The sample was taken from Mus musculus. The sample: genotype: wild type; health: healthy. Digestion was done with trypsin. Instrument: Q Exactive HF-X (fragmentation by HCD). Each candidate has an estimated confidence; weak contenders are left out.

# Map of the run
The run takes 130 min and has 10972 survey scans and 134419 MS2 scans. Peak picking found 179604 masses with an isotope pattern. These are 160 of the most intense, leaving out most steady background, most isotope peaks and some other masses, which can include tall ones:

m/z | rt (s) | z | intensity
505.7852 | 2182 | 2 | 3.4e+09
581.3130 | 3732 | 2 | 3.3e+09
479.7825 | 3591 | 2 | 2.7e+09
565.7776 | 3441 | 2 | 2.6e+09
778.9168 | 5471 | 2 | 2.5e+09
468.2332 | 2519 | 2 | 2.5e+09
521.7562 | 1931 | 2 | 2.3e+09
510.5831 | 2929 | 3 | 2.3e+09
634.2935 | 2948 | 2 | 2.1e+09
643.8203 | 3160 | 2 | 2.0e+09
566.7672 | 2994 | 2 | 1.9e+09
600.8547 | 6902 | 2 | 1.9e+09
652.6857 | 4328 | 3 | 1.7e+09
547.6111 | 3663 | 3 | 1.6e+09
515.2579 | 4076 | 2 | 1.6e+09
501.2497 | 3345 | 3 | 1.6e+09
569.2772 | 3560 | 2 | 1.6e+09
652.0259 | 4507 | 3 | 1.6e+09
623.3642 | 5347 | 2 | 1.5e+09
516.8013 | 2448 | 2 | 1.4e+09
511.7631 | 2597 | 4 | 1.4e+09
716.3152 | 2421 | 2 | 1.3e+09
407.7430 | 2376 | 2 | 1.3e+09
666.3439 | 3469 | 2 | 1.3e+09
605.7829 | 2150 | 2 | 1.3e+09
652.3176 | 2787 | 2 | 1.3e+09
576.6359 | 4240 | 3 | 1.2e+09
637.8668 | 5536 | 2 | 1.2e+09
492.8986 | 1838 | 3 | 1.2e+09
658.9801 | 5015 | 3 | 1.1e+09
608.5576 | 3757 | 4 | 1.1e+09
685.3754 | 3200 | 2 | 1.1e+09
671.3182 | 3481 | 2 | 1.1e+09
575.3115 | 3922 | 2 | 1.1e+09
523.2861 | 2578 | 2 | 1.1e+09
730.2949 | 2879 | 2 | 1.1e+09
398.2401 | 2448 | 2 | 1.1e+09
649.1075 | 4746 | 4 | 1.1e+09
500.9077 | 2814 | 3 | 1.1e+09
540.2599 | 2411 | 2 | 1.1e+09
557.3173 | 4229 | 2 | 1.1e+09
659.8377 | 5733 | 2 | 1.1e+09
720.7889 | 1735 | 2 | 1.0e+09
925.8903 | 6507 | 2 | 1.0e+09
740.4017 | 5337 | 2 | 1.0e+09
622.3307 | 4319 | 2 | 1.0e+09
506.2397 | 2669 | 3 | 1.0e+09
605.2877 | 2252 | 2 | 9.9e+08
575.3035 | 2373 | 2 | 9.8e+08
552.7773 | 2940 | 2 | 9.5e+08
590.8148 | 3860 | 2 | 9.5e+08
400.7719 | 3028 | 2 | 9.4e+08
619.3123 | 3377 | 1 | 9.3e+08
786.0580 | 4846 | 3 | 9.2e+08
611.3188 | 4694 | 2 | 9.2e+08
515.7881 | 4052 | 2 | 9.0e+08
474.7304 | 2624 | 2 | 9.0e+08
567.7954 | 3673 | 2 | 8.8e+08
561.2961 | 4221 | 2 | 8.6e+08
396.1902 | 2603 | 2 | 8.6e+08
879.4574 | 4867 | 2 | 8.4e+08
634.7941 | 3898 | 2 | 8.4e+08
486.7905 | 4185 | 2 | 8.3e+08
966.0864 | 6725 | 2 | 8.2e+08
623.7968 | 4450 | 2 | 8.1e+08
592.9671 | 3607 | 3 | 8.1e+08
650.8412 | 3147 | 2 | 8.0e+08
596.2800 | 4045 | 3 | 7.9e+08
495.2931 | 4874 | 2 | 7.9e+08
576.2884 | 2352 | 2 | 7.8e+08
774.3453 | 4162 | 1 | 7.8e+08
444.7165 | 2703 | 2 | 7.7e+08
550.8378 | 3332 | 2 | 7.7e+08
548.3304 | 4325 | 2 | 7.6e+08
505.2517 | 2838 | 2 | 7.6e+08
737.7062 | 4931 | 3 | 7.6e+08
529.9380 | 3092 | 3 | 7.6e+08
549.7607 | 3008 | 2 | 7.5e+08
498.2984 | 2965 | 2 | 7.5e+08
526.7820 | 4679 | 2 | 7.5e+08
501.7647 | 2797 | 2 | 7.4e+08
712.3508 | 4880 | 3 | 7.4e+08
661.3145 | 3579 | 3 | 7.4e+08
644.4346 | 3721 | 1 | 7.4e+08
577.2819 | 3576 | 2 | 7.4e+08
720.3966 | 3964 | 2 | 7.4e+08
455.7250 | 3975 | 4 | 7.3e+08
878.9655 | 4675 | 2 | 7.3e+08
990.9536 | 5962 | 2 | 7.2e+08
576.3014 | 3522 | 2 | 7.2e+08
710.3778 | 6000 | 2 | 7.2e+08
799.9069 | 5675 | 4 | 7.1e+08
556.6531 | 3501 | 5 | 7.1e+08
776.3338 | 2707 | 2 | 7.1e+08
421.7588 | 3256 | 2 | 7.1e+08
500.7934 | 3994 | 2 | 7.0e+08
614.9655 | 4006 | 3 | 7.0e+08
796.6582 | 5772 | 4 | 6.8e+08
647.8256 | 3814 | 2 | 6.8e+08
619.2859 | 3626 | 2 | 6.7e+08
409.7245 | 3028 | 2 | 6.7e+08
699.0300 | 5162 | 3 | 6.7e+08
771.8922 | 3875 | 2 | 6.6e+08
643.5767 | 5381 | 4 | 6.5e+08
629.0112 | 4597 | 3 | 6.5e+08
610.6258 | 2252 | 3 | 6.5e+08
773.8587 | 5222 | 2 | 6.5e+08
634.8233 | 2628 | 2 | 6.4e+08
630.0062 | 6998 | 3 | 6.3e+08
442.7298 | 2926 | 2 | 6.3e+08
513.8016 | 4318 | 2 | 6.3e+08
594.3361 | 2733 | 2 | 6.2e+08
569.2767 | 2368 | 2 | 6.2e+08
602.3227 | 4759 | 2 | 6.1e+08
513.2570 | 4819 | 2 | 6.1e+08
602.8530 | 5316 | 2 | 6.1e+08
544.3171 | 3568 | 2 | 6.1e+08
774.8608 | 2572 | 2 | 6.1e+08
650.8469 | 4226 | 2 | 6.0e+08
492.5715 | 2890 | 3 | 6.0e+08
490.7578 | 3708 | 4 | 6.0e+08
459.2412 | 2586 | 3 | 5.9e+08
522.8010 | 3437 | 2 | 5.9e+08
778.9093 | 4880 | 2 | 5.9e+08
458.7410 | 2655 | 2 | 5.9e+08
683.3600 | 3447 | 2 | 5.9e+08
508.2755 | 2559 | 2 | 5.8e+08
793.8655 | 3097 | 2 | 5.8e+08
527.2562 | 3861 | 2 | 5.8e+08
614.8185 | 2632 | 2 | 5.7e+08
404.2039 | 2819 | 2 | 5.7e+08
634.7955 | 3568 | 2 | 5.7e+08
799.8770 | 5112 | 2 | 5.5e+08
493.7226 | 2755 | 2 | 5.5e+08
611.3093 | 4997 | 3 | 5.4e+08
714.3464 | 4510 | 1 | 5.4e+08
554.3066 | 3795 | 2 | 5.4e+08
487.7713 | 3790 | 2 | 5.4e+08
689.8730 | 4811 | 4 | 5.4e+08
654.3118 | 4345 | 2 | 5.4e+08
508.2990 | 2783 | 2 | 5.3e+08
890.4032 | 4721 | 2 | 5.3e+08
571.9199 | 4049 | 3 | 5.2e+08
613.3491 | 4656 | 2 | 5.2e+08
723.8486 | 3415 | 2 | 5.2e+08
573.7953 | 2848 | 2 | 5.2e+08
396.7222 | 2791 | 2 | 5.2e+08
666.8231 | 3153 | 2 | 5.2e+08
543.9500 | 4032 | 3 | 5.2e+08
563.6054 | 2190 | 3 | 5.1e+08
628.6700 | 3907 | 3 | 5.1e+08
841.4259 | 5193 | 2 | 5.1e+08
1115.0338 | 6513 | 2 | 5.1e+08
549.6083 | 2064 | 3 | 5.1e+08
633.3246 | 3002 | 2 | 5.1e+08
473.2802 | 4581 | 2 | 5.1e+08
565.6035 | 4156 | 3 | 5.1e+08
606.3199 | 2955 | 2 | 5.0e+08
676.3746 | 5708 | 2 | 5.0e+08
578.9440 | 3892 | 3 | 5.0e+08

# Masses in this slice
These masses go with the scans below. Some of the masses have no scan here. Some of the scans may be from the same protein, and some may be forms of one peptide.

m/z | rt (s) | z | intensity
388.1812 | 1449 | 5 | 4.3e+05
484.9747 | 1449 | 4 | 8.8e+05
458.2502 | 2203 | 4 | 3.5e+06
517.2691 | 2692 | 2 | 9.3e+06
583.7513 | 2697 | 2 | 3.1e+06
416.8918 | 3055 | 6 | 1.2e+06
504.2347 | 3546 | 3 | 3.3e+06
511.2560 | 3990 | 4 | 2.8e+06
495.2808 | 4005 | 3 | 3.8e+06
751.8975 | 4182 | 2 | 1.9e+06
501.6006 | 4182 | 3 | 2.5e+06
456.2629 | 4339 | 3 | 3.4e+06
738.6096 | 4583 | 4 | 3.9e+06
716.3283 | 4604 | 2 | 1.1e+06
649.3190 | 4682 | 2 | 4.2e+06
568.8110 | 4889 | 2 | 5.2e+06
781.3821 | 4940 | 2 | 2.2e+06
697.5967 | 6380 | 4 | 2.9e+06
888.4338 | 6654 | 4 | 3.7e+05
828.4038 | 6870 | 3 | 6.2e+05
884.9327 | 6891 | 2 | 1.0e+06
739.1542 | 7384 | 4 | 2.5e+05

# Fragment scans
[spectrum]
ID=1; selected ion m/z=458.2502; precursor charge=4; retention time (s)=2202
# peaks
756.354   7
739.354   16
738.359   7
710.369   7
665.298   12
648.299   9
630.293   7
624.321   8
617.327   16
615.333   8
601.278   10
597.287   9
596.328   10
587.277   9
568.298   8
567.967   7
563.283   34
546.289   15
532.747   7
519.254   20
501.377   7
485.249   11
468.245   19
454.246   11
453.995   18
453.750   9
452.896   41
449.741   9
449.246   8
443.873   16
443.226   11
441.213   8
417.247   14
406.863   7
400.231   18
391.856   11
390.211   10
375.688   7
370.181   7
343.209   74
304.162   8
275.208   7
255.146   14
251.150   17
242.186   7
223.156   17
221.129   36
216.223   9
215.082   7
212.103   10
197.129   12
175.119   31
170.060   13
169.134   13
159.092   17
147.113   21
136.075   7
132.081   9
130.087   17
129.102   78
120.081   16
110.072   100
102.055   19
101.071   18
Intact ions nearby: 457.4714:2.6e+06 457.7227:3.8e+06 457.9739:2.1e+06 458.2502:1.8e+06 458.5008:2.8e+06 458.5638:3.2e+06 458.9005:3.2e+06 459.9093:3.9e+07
Candidate: HISFHQEQGHQLLKK (prob. 99%)
Protein: Thiopurine S-methyltransferase (Tpmt, O55060)
Peak identities:
147.113	y1
275.208	y2
501.377	y4
449.246	y11^3
251.150	b2
485.249	b4
375.688	b6^2
532.747	b9^2
601.278	b10^2
665.298	b11^2
443.873	b11^3
519.254	b13^3
129.102	y1-18
130.087	y1-17
596.328	y10-17^2
223.156	a2
453.750	p-18^4
453.995	p-17^4
101.071	Imm-Q
102.055	Imm-E
110.072	Imm-H
120.081	Imm-F
454.246	p-17^4+i

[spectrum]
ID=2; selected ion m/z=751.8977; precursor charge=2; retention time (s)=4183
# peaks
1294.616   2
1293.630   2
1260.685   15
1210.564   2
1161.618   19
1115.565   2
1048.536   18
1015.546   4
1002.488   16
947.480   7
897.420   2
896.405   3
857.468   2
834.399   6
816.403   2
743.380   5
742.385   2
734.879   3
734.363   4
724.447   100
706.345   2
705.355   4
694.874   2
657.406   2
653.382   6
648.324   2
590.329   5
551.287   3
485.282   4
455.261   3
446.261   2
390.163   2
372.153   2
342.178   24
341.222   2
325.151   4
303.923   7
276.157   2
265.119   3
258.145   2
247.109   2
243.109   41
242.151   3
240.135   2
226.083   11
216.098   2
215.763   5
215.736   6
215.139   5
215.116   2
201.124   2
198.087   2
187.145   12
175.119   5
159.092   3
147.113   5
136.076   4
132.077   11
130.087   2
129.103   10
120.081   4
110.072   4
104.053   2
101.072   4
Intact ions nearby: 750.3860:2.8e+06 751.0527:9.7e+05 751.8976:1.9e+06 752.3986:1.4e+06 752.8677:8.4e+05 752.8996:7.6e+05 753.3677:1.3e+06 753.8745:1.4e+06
Candidate: NQVLTLEDWKEK (prob. 99%)
Protein: Thiopurine S-methyltransferase (Tpmt, O55060)
Peak identities:
147.113	y1
276.157	y2
590.329	y4
705.355	y5
834.399	y6
947.480	y7
1048.536	y8
1161.618	y9
1260.685	y10
694.874	y11^2
243.109	b2
342.178	b3
455.261	b4
129.103	y1-18
130.087	y1-17
258.145	y2-18
226.083	b2-17
325.151	b3-17
215.116	a2
743.380	p-17^2
187.145	int LT-28
215.139	int LT
341.222	int QVL
101.072	Imm-Q
159.092	Imm-W

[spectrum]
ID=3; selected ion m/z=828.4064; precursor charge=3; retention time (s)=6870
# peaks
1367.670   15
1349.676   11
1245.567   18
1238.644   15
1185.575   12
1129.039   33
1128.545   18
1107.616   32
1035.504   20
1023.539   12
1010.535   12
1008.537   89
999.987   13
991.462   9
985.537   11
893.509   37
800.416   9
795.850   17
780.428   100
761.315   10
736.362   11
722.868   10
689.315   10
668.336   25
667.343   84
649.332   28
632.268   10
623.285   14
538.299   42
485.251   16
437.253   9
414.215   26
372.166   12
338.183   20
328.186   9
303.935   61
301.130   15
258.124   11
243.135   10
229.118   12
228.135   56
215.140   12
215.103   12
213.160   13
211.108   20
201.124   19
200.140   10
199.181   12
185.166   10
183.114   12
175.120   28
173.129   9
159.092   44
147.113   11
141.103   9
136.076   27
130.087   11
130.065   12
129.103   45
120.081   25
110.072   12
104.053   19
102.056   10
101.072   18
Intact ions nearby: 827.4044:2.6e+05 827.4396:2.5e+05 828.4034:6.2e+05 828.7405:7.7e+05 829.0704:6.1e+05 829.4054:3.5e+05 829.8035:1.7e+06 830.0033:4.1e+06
Candidate: INWAMEDKQEMVDIIETVYR (prob. 99%)
Protein: Thioredoxin-like protein 4A (Txnl4a, P83877)
Peak identities:
175.120	y1
338.183	y2
437.253	y3
538.299	y4
667.343	y5
780.428	y6
893.509	y7
1008.537	y8
1107.616	y9
1238.644	y10
999.987	y16^2
1035.504	y17^2
1128.545	y18^2
1185.575	y19^2
228.135	b2
414.215	b3
485.251	b4
1245.567	b10
623.285	b10^2
795.850	b13^2
649.332	y5-18
1349.676	y11-18
991.462	y16-17^2
211.108	b2-17
200.140	a2
173.129	int TV-28
183.114	int TV-18
201.124	int TV
215.103	int VD
215.140	int IE-28
229.118	int DI
243.135	int IE
258.124	int WA
301.130	int NW
328.186	int VDI
372.166	int NWA
101.072	Imm-Q
102.056	Imm-E
104.053	Imm-M
136.076	Imm-Y
159.092	Imm-W
1129.039	y18^2+i

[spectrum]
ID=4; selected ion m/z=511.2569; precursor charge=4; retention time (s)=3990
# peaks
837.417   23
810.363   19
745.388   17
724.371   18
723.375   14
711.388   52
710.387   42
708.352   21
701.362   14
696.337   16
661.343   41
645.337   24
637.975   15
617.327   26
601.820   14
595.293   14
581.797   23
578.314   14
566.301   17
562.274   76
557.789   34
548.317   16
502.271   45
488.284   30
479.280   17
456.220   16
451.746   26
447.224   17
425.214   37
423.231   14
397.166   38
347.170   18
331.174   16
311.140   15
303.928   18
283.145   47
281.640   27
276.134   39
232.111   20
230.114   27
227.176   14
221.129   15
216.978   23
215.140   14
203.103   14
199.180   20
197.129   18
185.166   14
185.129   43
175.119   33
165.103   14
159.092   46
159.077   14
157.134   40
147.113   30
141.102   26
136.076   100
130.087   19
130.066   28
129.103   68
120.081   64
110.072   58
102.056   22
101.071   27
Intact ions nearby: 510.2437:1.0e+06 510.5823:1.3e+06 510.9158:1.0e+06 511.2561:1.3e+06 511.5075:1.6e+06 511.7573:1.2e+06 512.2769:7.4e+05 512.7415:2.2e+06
Candidate: C(cam)VHIWNTQTGALVHSYR (prob. 99%)
Protein: F-box-like/WD repeat-containing protein TBL1XR1 (Tbl1xr1, Q8BHJ5)
Peak identities:
175.119	y1
425.214	y3
562.274	y4
281.640	y4^2
661.343	y5
331.174	y5^2
423.231	y7^2
451.746	y8^2
502.271	y9^2
566.301	y10^2
397.166	b3
696.337	b5
810.363	b6
456.220	b7^2
557.789	y10-17^2
232.111	a2
230.114	int TGA
101.071	Imm-Q
110.072	Imm-H
136.076	Imm-Y
159.092	Imm-W

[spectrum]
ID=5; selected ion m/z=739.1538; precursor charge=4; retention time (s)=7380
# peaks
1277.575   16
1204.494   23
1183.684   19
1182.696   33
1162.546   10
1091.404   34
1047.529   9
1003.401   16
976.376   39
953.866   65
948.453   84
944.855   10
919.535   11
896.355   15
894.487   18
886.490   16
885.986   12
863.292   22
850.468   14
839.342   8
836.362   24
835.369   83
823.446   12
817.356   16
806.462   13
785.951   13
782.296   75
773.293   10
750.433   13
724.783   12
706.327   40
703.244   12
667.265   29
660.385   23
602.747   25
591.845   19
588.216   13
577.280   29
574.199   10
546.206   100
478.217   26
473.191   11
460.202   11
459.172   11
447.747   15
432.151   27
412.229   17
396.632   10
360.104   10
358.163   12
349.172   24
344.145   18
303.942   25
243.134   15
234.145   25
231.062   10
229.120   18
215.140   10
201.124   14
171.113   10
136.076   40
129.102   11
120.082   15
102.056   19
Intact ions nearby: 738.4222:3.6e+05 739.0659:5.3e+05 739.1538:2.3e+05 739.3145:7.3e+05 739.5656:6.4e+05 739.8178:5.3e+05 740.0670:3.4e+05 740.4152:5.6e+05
Candidate: no peptide assigned

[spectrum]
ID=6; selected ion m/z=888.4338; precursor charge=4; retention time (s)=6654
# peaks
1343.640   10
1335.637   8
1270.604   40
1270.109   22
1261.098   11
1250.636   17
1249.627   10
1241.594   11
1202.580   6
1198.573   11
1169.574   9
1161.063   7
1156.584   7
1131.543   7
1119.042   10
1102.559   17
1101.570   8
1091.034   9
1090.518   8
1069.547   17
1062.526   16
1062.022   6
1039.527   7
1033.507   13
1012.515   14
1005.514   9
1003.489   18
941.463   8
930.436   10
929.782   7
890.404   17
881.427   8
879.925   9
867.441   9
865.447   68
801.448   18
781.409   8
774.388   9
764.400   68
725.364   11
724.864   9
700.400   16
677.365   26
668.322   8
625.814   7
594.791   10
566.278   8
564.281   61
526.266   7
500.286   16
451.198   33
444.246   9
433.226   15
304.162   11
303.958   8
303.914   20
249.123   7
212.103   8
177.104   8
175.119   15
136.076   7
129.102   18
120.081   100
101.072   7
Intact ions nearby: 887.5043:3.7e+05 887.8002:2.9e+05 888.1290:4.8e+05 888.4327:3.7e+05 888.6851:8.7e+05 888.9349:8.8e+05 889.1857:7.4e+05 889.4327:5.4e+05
Candidate: KLSDQC(cam)TGLQGFLVFHSFGGGTGSGFTSLLM(ox)ER (prob. 99%)
Protein: Tubulin alpha-4A chain (Tuba4a, P68368)
Peak identities:
175.119	y1
304.162	y2
451.198	y3
564.281	y4
677.365	y5
764.400	y6
865.447	y7
433.226	y7^2
1012.515	y8
444.246	b4
890.404	b8
1003.489	b9
1131.543	b10
566.278	b10^2
594.791	b11^2
1335.637	b12
668.322	b12^2
724.864	b13^2
1033.507	b18^2
1062.022	b19^2
1119.042	b21^2
1169.574	b22^2
1241.594	b24^2
1270.109	b25^2
1343.640	b26^2
929.782	b27^3
500.286	y4-64
700.400	y6-64
801.448	y7-64
526.266	y9-18^2
1250.636	y12-64
1161.063	b22-17^2
1261.098	b25-18^2
249.123	int FT
101.072	Imm-Q
120.081	Imm-F
725.364	b13^2+i
1062.526	b19^2+i
1270.604	b25^2+i

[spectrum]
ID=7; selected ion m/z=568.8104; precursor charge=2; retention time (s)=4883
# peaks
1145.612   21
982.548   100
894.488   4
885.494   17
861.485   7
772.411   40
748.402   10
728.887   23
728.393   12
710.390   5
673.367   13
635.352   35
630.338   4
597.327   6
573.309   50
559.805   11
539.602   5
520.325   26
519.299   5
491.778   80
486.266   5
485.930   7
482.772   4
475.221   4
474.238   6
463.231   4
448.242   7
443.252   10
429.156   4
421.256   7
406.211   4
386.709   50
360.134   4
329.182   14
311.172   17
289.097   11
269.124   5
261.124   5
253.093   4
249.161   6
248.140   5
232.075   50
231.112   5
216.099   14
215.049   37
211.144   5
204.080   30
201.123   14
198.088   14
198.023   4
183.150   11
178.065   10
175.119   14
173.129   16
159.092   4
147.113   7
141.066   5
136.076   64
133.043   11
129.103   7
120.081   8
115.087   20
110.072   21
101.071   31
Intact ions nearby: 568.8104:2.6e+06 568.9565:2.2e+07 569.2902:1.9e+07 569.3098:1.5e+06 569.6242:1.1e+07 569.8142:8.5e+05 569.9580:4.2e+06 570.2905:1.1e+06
Candidate: QFLTQLMQK (prob. 90%)
Protein: Splicing factor 3A subunit 1 (Sf3a1, Q8K4Z5)
Peak identities:
147.113	y1
406.211	y3
519.299	y4
748.402	y6
861.485	y7
129.103	y1-18
101.071	a1
248.140	a2
559.805	p-18^2
120.081	Imm-F

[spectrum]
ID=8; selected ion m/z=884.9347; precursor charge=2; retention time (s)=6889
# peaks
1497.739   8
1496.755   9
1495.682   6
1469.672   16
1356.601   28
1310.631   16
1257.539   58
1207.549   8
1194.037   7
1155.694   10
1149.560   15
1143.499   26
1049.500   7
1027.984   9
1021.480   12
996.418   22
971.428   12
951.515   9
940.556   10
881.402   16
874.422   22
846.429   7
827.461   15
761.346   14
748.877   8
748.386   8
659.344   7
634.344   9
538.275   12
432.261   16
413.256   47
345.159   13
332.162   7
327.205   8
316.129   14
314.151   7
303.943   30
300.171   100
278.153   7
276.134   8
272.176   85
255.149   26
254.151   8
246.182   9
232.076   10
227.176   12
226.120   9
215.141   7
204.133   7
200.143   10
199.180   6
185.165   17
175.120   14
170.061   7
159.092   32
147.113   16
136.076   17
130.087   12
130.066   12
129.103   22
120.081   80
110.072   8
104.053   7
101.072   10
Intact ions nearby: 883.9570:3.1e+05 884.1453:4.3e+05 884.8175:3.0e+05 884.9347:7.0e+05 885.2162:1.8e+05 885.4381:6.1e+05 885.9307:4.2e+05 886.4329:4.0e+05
Candidate: WLLVNFDC(cam)SAMWVK (prob. 99%)
Protein: Aromatic-L-amino-acid decarboxylase (Ddc, O88533)
Peak identities:
147.113	y1
246.182	y2
432.261	y3
634.344	y5
881.402	y7
1143.499	y9
1257.539	y10
1356.601	y11
300.171	b2
413.256	b3
129.103	y1-18
130.087	y1-17
272.176	a2
199.180	int LL-28
227.176	int LL
327.205	int LVN
104.053	Imm-M
120.081	Imm-F
159.092	Imm-W

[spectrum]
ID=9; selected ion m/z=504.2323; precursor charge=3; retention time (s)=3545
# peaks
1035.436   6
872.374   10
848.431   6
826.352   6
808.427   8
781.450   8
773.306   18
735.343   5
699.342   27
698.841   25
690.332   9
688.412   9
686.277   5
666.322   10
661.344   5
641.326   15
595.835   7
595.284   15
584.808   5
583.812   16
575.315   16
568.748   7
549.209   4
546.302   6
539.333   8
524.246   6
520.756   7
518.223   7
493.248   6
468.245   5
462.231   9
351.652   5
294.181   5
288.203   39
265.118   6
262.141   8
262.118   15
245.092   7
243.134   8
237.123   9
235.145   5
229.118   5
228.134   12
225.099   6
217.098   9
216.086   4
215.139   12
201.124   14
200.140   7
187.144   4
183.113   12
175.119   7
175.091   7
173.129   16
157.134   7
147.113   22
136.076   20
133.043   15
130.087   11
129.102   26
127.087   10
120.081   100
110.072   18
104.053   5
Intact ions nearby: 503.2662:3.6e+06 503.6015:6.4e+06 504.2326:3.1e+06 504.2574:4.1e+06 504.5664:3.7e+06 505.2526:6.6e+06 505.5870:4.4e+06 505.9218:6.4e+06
Candidate: FNLTYVSHDGDDK (prob. 99%)
Protein: Threonine--tRNA ligase 1, cytoplasmic (Tars1, Q9D0R2)
Peak identities:
147.113	y1
262.141	y2
549.209	y5
686.277	y6
773.306	y7
872.374	y8
1035.436	y9
518.223	y9^2
568.748	y10^2
262.118	b2
129.102	y1-18
130.087	y1-17
245.092	b2-17
110.072	Imm-H
120.081	Imm-F
136.076	Imm-Y

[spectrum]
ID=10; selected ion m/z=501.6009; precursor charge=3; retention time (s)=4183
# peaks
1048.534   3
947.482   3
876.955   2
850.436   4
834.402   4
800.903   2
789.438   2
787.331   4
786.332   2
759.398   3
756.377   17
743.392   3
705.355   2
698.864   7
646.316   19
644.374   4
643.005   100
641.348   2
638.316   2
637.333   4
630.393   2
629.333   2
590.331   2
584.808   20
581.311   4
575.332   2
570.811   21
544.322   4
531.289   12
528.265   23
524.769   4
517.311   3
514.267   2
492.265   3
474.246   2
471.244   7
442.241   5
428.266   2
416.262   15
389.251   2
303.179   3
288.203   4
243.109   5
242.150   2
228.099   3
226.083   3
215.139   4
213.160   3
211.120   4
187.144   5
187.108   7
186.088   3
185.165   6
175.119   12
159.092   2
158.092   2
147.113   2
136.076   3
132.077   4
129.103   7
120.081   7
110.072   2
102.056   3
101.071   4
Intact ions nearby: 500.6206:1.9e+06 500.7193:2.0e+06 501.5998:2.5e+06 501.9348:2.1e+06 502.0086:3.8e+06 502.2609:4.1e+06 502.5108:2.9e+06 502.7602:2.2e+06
The same neutral mass as scan 2, at another charge and at about the same time. Recurring here: scan 2's b2, y1, y4, y5, y6, y7 and y8.
Candidate: NQVLTLEDWKEK (prob. 90%)
Protein: Thiopurine S-methyltransferase (Tpmt, O55060)
Peak identities:
147.113	y1
590.331	y4
705.355	y5
834.402	y6
947.482	y7
474.246	y7^2
1048.534	y8
524.769	y8^2
581.311	y9^2
243.109	b2
129.103	y1-18
226.083	b2-17
101.071	Imm-Q
102.056	Imm-E
159.092	Imm-W

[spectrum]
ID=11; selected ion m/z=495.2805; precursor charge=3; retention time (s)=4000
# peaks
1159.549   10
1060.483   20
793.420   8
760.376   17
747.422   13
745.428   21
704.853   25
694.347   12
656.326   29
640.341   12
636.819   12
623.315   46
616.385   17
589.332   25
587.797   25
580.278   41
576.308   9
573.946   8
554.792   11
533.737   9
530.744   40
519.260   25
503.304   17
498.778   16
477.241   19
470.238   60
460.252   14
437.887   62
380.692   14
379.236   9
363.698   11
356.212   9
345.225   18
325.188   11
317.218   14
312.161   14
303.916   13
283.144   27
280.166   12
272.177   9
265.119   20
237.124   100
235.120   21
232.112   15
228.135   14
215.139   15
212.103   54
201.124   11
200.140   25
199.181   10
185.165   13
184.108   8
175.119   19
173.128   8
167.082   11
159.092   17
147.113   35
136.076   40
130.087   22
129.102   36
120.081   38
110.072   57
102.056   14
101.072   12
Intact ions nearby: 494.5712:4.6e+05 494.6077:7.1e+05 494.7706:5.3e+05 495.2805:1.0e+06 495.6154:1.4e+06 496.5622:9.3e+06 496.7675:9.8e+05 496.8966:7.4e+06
Candidate: KRPEEVELWGLK (prob. 99%)
Protein: Kunitz-type protease inhibitor 1 (Spint1, Q9R097)
Peak identities:
147.113	y1
317.218	y3
503.304	y4
616.385	y5
745.428	y6
640.341	b5
129.102	y1-18
130.087	y1-17
623.315	b5-17
312.161	b5-17^2
102.056	Imm-E
159.092	Imm-W

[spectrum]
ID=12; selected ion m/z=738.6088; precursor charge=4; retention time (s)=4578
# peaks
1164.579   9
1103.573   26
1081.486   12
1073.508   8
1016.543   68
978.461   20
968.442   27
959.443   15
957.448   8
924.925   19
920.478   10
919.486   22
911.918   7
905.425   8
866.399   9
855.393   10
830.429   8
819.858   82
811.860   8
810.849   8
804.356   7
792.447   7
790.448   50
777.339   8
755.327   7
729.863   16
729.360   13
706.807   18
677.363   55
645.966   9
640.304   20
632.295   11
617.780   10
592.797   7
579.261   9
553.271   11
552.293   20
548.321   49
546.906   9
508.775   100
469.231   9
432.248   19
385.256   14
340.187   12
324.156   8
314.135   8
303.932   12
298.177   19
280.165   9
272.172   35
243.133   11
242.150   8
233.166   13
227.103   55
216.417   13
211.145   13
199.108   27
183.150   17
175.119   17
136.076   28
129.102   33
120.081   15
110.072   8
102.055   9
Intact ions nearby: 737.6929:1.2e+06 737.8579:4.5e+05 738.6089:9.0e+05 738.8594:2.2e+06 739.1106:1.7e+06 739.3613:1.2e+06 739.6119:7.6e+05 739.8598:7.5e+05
Candidate: LQSHSSPEC(cam)KEEPEPLSPELEYIPR (prob. 99%)
Protein: Isoform 2 of Probable thioesterase PNKD (Pnkd, Q69ZP3-2) (or a close relative)
Peak identities:
175.119	y1
272.172	y2
385.256	y3
548.321	y4
677.363	y5
790.448	y6
919.486	y7
1016.543	y8
508.775	y8^2
1103.573	y9
552.293	y9^2
242.150	b2
553.271	b5
640.304	b6
866.399	b8
706.807	b12^2
755.327	b13^2
819.858	b14^2
546.906	b14^3
579.261	b15^3
924.925	b16^2
968.442	b17^2
645.966	b17^3
1081.486	b19^2
810.849	b14-18^2
959.443	b17-18^2
183.150	int PL-28
199.108	int PE-28
211.145	int PL
227.103	int PE
243.133	int EL
280.165	int PLS-18
298.177	int PLS
314.135	int SPE
324.156	int PEP
340.187	int EPL
469.231	int PELE
632.295	int PELEY
102.055	Imm-E
110.072	Imm-H
136.076	Imm-Y

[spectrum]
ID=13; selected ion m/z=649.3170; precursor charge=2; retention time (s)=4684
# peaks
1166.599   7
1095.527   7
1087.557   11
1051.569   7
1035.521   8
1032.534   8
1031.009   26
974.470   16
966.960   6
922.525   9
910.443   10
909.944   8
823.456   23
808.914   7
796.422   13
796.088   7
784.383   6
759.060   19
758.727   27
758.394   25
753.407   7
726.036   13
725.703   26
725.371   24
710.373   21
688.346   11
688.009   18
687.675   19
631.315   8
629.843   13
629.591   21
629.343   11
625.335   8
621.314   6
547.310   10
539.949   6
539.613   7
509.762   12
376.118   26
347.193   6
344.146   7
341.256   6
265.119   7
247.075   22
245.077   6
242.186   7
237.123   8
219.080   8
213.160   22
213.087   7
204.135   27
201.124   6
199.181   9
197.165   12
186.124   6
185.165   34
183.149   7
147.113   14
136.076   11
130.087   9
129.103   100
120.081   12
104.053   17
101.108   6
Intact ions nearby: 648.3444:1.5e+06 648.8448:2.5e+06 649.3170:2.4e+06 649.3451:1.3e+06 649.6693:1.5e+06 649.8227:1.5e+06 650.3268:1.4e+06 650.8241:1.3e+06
Candidate: MDEVLYSIAEK (prob. 90%)
Protein: Thioredoxin-like protein 4A (Txnl4a, P83877)
Peak identities:
147.113	y1
347.193	y3
547.310	y5
710.373	y6
823.456	y7
922.525	y8
1051.569	y9
1166.599	y10
247.075	b2
376.118	b3
129.103	y1-18
130.087	y1-17
219.080	a2
344.146	int DEV
101.108	Imm-K
104.053	Imm-M
136.076	Imm-Y
Apparently also in the isolation window: GFGHIGIAVPDVYSAC(cam)KR (3+, m/z 649.67): y5 621.314, b8 753.407, y6 784.383, y9 1095.527

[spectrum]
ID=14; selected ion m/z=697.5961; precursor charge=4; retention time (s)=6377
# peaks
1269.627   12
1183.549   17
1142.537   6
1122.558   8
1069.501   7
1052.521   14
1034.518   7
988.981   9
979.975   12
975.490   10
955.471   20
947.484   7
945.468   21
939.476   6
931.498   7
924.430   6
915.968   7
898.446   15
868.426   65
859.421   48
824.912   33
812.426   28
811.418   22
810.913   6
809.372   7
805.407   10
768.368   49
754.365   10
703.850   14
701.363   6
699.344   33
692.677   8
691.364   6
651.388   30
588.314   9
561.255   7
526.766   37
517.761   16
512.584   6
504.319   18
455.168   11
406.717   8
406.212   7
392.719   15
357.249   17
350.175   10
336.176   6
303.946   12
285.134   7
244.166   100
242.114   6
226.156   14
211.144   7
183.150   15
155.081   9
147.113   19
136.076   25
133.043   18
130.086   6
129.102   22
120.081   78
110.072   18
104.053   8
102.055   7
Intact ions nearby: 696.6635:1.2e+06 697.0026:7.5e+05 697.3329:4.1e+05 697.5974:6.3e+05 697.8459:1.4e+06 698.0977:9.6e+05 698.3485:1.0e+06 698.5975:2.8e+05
Candidate: IGRDQELYFFHELSPGSC(cam)FFLPK (prob. 99%)
Protein: Threonine--tRNA ligase 1, cytoplasmic (Tars1, Q9D0R2)
Peak identities:
147.113	y1
244.166	y2
357.249	y3
504.319	y4
651.388	y5
811.418	y6
406.212	y6^2
898.446	y7
955.471	y8
1052.521	y9
526.766	y9^2
699.344	b6
350.175	b6^2
812.426	b7
406.717	b7^2
975.490	b8
1122.558	b9
1269.627	b10
703.850	b11^2
768.368	b12^2
512.584	b12^3
824.912	b13^2
868.426	b14^2
945.468	b16^2
988.981	b17^2
1142.537	b19^2
129.102	y1-18
130.086	y1-17
226.156	y2-18
1034.518	y9-18
517.761	y9-18^2
859.421	b14-18^2
979.975	b17-18^2
155.081	int PG
183.150	int LP-28
211.144	int LP
242.114	int SPG
285.134	int FH
102.055	Imm-E
110.072	Imm-H
120.081	Imm-F
133.043	Imm-C(cam)
136.076	Imm-Y

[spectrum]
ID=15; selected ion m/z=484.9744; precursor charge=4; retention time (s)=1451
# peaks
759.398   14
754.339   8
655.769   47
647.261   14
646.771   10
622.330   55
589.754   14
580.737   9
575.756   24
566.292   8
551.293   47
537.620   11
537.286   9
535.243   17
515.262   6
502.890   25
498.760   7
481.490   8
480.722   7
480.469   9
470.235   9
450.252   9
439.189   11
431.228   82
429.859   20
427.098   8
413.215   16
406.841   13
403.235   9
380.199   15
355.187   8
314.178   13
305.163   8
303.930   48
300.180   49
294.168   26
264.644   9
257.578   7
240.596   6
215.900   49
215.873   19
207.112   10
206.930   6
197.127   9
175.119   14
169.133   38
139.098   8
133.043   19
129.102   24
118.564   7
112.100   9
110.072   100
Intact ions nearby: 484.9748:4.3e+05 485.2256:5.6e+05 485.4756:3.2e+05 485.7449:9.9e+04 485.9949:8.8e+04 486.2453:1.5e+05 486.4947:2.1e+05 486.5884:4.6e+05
Candidate: RHHPVC(cam)SGSC(cam)HATQFR (prob. 99%)
Protein: Kunitz-type protease inhibitor 1 (Spint1, Q9R097)
Peak identities:
175.119	y1
450.252	y3
551.293	y4
622.330	y5
759.398	y6
380.199	y6^2
575.756	y10^2
655.769	y11^2
502.890	y13^3
294.168	b2
431.228	b3
264.644	b4^2
314.178	b5^2
589.754	b10^2
439.189	b11^3
305.163	y2-17
646.771	y11-18^2
647.261	y11-17^2
413.215	b3-18
207.112	b3-18^2
580.737	b10-18^2
403.235	a3
480.469	p-18^4
480.722	p-17^4
169.133	int PV-28
197.127	int PV
110.072	Imm-H
133.043	Imm-C(cam)

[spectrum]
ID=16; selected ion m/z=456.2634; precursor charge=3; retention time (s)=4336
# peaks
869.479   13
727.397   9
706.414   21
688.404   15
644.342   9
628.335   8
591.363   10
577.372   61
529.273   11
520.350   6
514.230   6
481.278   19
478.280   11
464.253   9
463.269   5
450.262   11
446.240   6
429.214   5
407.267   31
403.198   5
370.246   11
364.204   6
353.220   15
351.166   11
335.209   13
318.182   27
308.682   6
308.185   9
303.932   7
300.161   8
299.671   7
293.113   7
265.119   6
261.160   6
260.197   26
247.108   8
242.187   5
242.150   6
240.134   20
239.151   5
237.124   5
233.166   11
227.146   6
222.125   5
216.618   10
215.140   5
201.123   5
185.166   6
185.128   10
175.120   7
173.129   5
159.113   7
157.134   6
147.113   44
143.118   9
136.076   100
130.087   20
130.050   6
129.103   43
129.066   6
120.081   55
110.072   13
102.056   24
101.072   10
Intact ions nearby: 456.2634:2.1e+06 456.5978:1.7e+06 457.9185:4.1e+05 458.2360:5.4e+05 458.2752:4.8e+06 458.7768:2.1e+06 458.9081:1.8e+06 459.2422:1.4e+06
Candidate: QKLQYEGIFIK (prob. 99%)
Protein: Splicing factor 3A subunit 1 (Sf3a1, Q8K4Z5)
Peak identities:
147.113	y1
260.197	y2
407.267	y3
520.350	y4
577.372	y5
706.414	y6
869.479	y7
370.246	b3
129.103	y1-18
130.087	y1-17
242.187	y2-18
688.404	y6-18
239.151	b2-18
240.134	b2-17
353.220	b3-17
481.278	b4-17
644.342	b5-17
101.072	a1
450.262	p-18^3
233.166	int IF-28
242.150	int LQ
261.160	int IF
265.119	int YE-28
293.113	int YE
318.182	int GIF
102.056	Imm-E
120.081	Imm-F
136.076	Imm-Y

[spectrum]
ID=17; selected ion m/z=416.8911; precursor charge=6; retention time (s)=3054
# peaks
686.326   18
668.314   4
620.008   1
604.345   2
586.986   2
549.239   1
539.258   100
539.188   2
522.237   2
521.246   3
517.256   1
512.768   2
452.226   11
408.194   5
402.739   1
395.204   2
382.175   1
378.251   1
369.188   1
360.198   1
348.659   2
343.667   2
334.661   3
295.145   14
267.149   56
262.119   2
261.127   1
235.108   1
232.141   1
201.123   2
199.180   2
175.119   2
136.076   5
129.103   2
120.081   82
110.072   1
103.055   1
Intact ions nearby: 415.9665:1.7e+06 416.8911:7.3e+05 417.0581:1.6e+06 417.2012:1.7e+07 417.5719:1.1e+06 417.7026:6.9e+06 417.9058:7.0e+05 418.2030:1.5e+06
Candidate: FNLTYVSHDGDDKKRPVIVHR (prob. 80%)
Protein: Threonine--tRNA ligase 1, cytoplasmic (Tars1, Q9D0R2), if the peptide is right
Peak identities:
175.119	y1
378.251	y9^3
586.986	y15^3
620.008	y16^3
262.119	b2
539.258	b9^2
110.072	Imm-H
120.081	Imm-F
136.076	Imm-Y
Apparently also in the isolation window: FFSGYGR (2+, m/z 417.20): y2 232.141, b2 295.145, b3 382.175, y3 395.204, y4 452.226, y6 686.326

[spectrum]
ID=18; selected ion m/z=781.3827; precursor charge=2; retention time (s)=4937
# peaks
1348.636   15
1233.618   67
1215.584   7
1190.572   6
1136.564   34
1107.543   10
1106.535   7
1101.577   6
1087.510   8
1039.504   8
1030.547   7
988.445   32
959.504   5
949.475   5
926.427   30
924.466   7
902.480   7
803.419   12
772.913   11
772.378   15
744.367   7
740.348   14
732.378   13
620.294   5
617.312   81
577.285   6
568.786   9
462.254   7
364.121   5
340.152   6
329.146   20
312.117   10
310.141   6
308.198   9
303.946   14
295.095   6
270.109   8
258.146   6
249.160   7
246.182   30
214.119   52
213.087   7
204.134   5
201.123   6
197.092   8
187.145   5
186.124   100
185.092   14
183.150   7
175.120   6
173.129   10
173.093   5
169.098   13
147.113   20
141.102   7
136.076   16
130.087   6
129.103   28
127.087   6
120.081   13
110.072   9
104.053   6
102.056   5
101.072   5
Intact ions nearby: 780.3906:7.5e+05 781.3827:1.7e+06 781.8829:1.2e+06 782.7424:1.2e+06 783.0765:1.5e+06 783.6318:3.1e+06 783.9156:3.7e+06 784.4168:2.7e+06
Candidate: NVDPPIWYDTDVK (prob. 99%)
Protein: Protein HID1 (Hid1, Q8R1F6)
Peak identities:
147.113	y1
246.182	y2
462.254	y4
577.285	y5
740.348	y6
926.427	y7
1039.504	y8
1136.564	y9
568.786	y9^2
1233.618	y10
617.312	y10^2
1348.636	y11
214.119	b2
329.146	b3
129.103	y1-18
130.087	y1-17
197.092	b2-17
312.117	b3-17
186.124	a2
772.378	p-18^2
185.092	int DP-28
213.087	int DP
308.198	int PPI
310.141	int DPP
136.076	Imm-Y

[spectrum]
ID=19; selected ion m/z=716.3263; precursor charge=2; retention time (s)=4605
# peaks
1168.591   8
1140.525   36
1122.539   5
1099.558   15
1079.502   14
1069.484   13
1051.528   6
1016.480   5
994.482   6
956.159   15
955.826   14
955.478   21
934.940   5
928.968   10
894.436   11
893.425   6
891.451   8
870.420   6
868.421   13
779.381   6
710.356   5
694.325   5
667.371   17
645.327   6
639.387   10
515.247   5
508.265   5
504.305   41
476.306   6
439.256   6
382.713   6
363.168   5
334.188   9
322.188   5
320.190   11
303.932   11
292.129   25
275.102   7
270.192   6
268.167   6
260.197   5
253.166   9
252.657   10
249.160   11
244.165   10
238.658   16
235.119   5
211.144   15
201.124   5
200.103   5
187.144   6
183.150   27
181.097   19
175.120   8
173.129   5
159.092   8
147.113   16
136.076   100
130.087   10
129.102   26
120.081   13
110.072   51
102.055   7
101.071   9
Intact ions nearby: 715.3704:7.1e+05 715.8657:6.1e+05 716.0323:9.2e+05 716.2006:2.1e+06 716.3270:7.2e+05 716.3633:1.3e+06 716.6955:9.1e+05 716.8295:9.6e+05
Candidate: YQANSGTAMWFR (prob. 99%)
Protein: Protein HID1 (Hid1, Q8R1F6)
Peak identities:
175.120	y1
322.188	y2
508.265	y3
710.356	y5
868.421	y7
1069.484	y9
1140.525	y10
292.129	b2
363.168	b3
275.102	b2-17
101.071	Imm-Q
120.081	Imm-F
136.076	Imm-Y
159.092	Imm-W

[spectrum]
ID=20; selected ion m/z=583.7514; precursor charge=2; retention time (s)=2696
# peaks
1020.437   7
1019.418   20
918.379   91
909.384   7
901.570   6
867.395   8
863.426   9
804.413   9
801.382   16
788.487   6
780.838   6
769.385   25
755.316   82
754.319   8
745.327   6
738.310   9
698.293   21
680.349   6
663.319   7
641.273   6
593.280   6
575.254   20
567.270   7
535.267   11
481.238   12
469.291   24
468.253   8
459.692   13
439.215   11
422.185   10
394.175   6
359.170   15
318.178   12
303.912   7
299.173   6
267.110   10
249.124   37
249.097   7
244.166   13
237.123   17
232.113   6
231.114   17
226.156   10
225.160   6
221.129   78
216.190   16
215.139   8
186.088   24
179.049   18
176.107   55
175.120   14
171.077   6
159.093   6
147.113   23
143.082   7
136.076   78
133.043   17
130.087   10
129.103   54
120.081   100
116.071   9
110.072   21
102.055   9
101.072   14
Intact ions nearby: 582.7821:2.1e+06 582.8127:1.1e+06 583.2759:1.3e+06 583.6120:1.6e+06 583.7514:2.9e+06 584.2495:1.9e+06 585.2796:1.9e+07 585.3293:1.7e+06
Candidate: FTYGGC(cam)YGNK (prob. 99%)
Protein: Kunitz-type protease inhibitor 1 (Spint1, Q9R097)
Peak identities:
147.113	y1
318.178	y3
481.238	y4
641.273	y5
698.293	y6
755.316	y7
918.379	y8
459.692	y8^2
1019.418	y9
249.124	b2
129.103	y1-18
130.087	y1-17
231.114	b2-18
394.175	b3-18
221.129	a2
120.081	Imm-F
133.043	Imm-C(cam)
136.076	Imm-Y

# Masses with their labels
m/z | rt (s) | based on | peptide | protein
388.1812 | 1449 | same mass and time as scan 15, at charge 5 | RHHPVC(cam)SGSC(cam)HATQFR | Spint1
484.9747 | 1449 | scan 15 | RHHPVC(cam)SGSC(cam)HATQFR | Spint1
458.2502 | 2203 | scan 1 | HISFHQEQGHQLLKK | Tpmt
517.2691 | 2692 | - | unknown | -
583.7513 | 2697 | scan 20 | FTYGGC(cam)YGNK | Spint1
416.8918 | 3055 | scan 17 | FNLTYVSHDGDDKKRPVIVHR (uncertain) | Tars1, if the peptide is right
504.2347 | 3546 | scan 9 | FNLTYVSHDGDDK | Tars1
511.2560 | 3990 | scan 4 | C(cam)VHIWNTQTGALVHSYR | Tbl1xr1
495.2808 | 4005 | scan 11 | KRPEEVELWGLK | Spint1
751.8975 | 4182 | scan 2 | NQVLTLEDWKEK | Tpmt
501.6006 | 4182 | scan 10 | NQVLTLEDWKEK | Tpmt
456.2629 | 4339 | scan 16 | QKLQYEGIFIK | Sf3a1
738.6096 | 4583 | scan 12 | LQSHSSPEC(cam)KEEPEPLSPELEYIPR | Pnkd (or a close relative)
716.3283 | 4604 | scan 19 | YQANSGTAMWFR | Hid1
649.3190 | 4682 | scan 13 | MDEVLYSIAEK | Txnl4a
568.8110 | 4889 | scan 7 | QFLTQLMQK | Sf3a1
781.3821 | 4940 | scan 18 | NVDPPIWYDTDVK | Hid1
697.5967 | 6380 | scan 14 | IGRDQELYFFHELSPGSC(cam)FFLPK | Tars1
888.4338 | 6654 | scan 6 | KLSDQC(cam)TGLQGFLVFHSFGGGTGSGFTSLLM(ox)ER | Tuba4a
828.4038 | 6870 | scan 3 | INWAMEDKQEMVDIIETVYR | Txnl4a
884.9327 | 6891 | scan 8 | WLLVNFDC(cam)SAMWVK | Ddc
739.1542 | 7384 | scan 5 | unknown | -

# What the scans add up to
- Scans 1, 2 and 10: 2 peptides of Thiopurine S-methyltransferase (Tpmt, O55060). These scans cover residues 16-27 and 32-46 of its 240 residues.
- Scans 3 and 13: 2 peptides of Thioredoxin-like protein 4A (Txnl4a, P83877). These scans cover residues 41-51 and 102-121 of its 142 residues.
- Scans 7 and 16: 2 peptides of Splicing factor 3A subunit 1 (Sf3a1, Q8K4Z5). These scans cover residues 180-188 and 753-763 of its 791 residues.
- Scans 9 and 14: 2 peptides of Threonine--tRNA ligase 1, cytoplasmic (Tars1, Q9D0R2). These scans cover residues 325-347 and 570-582 of its 722 residues. Scan 17 may belong here too.
- Scans 11, 15 and 20: 3 peptides of Kunitz-type protease inhibitor 1 (Spint1, Q9R097). These scans cover residues 197-208, 304-319 and 397-406 of its 507 residues.
- Scans 18 and 19: 2 peptides of Protein HID1 (Hid1, Q8R1F6). These scans cover residues 747-758 and 769-781 of its 788 residues.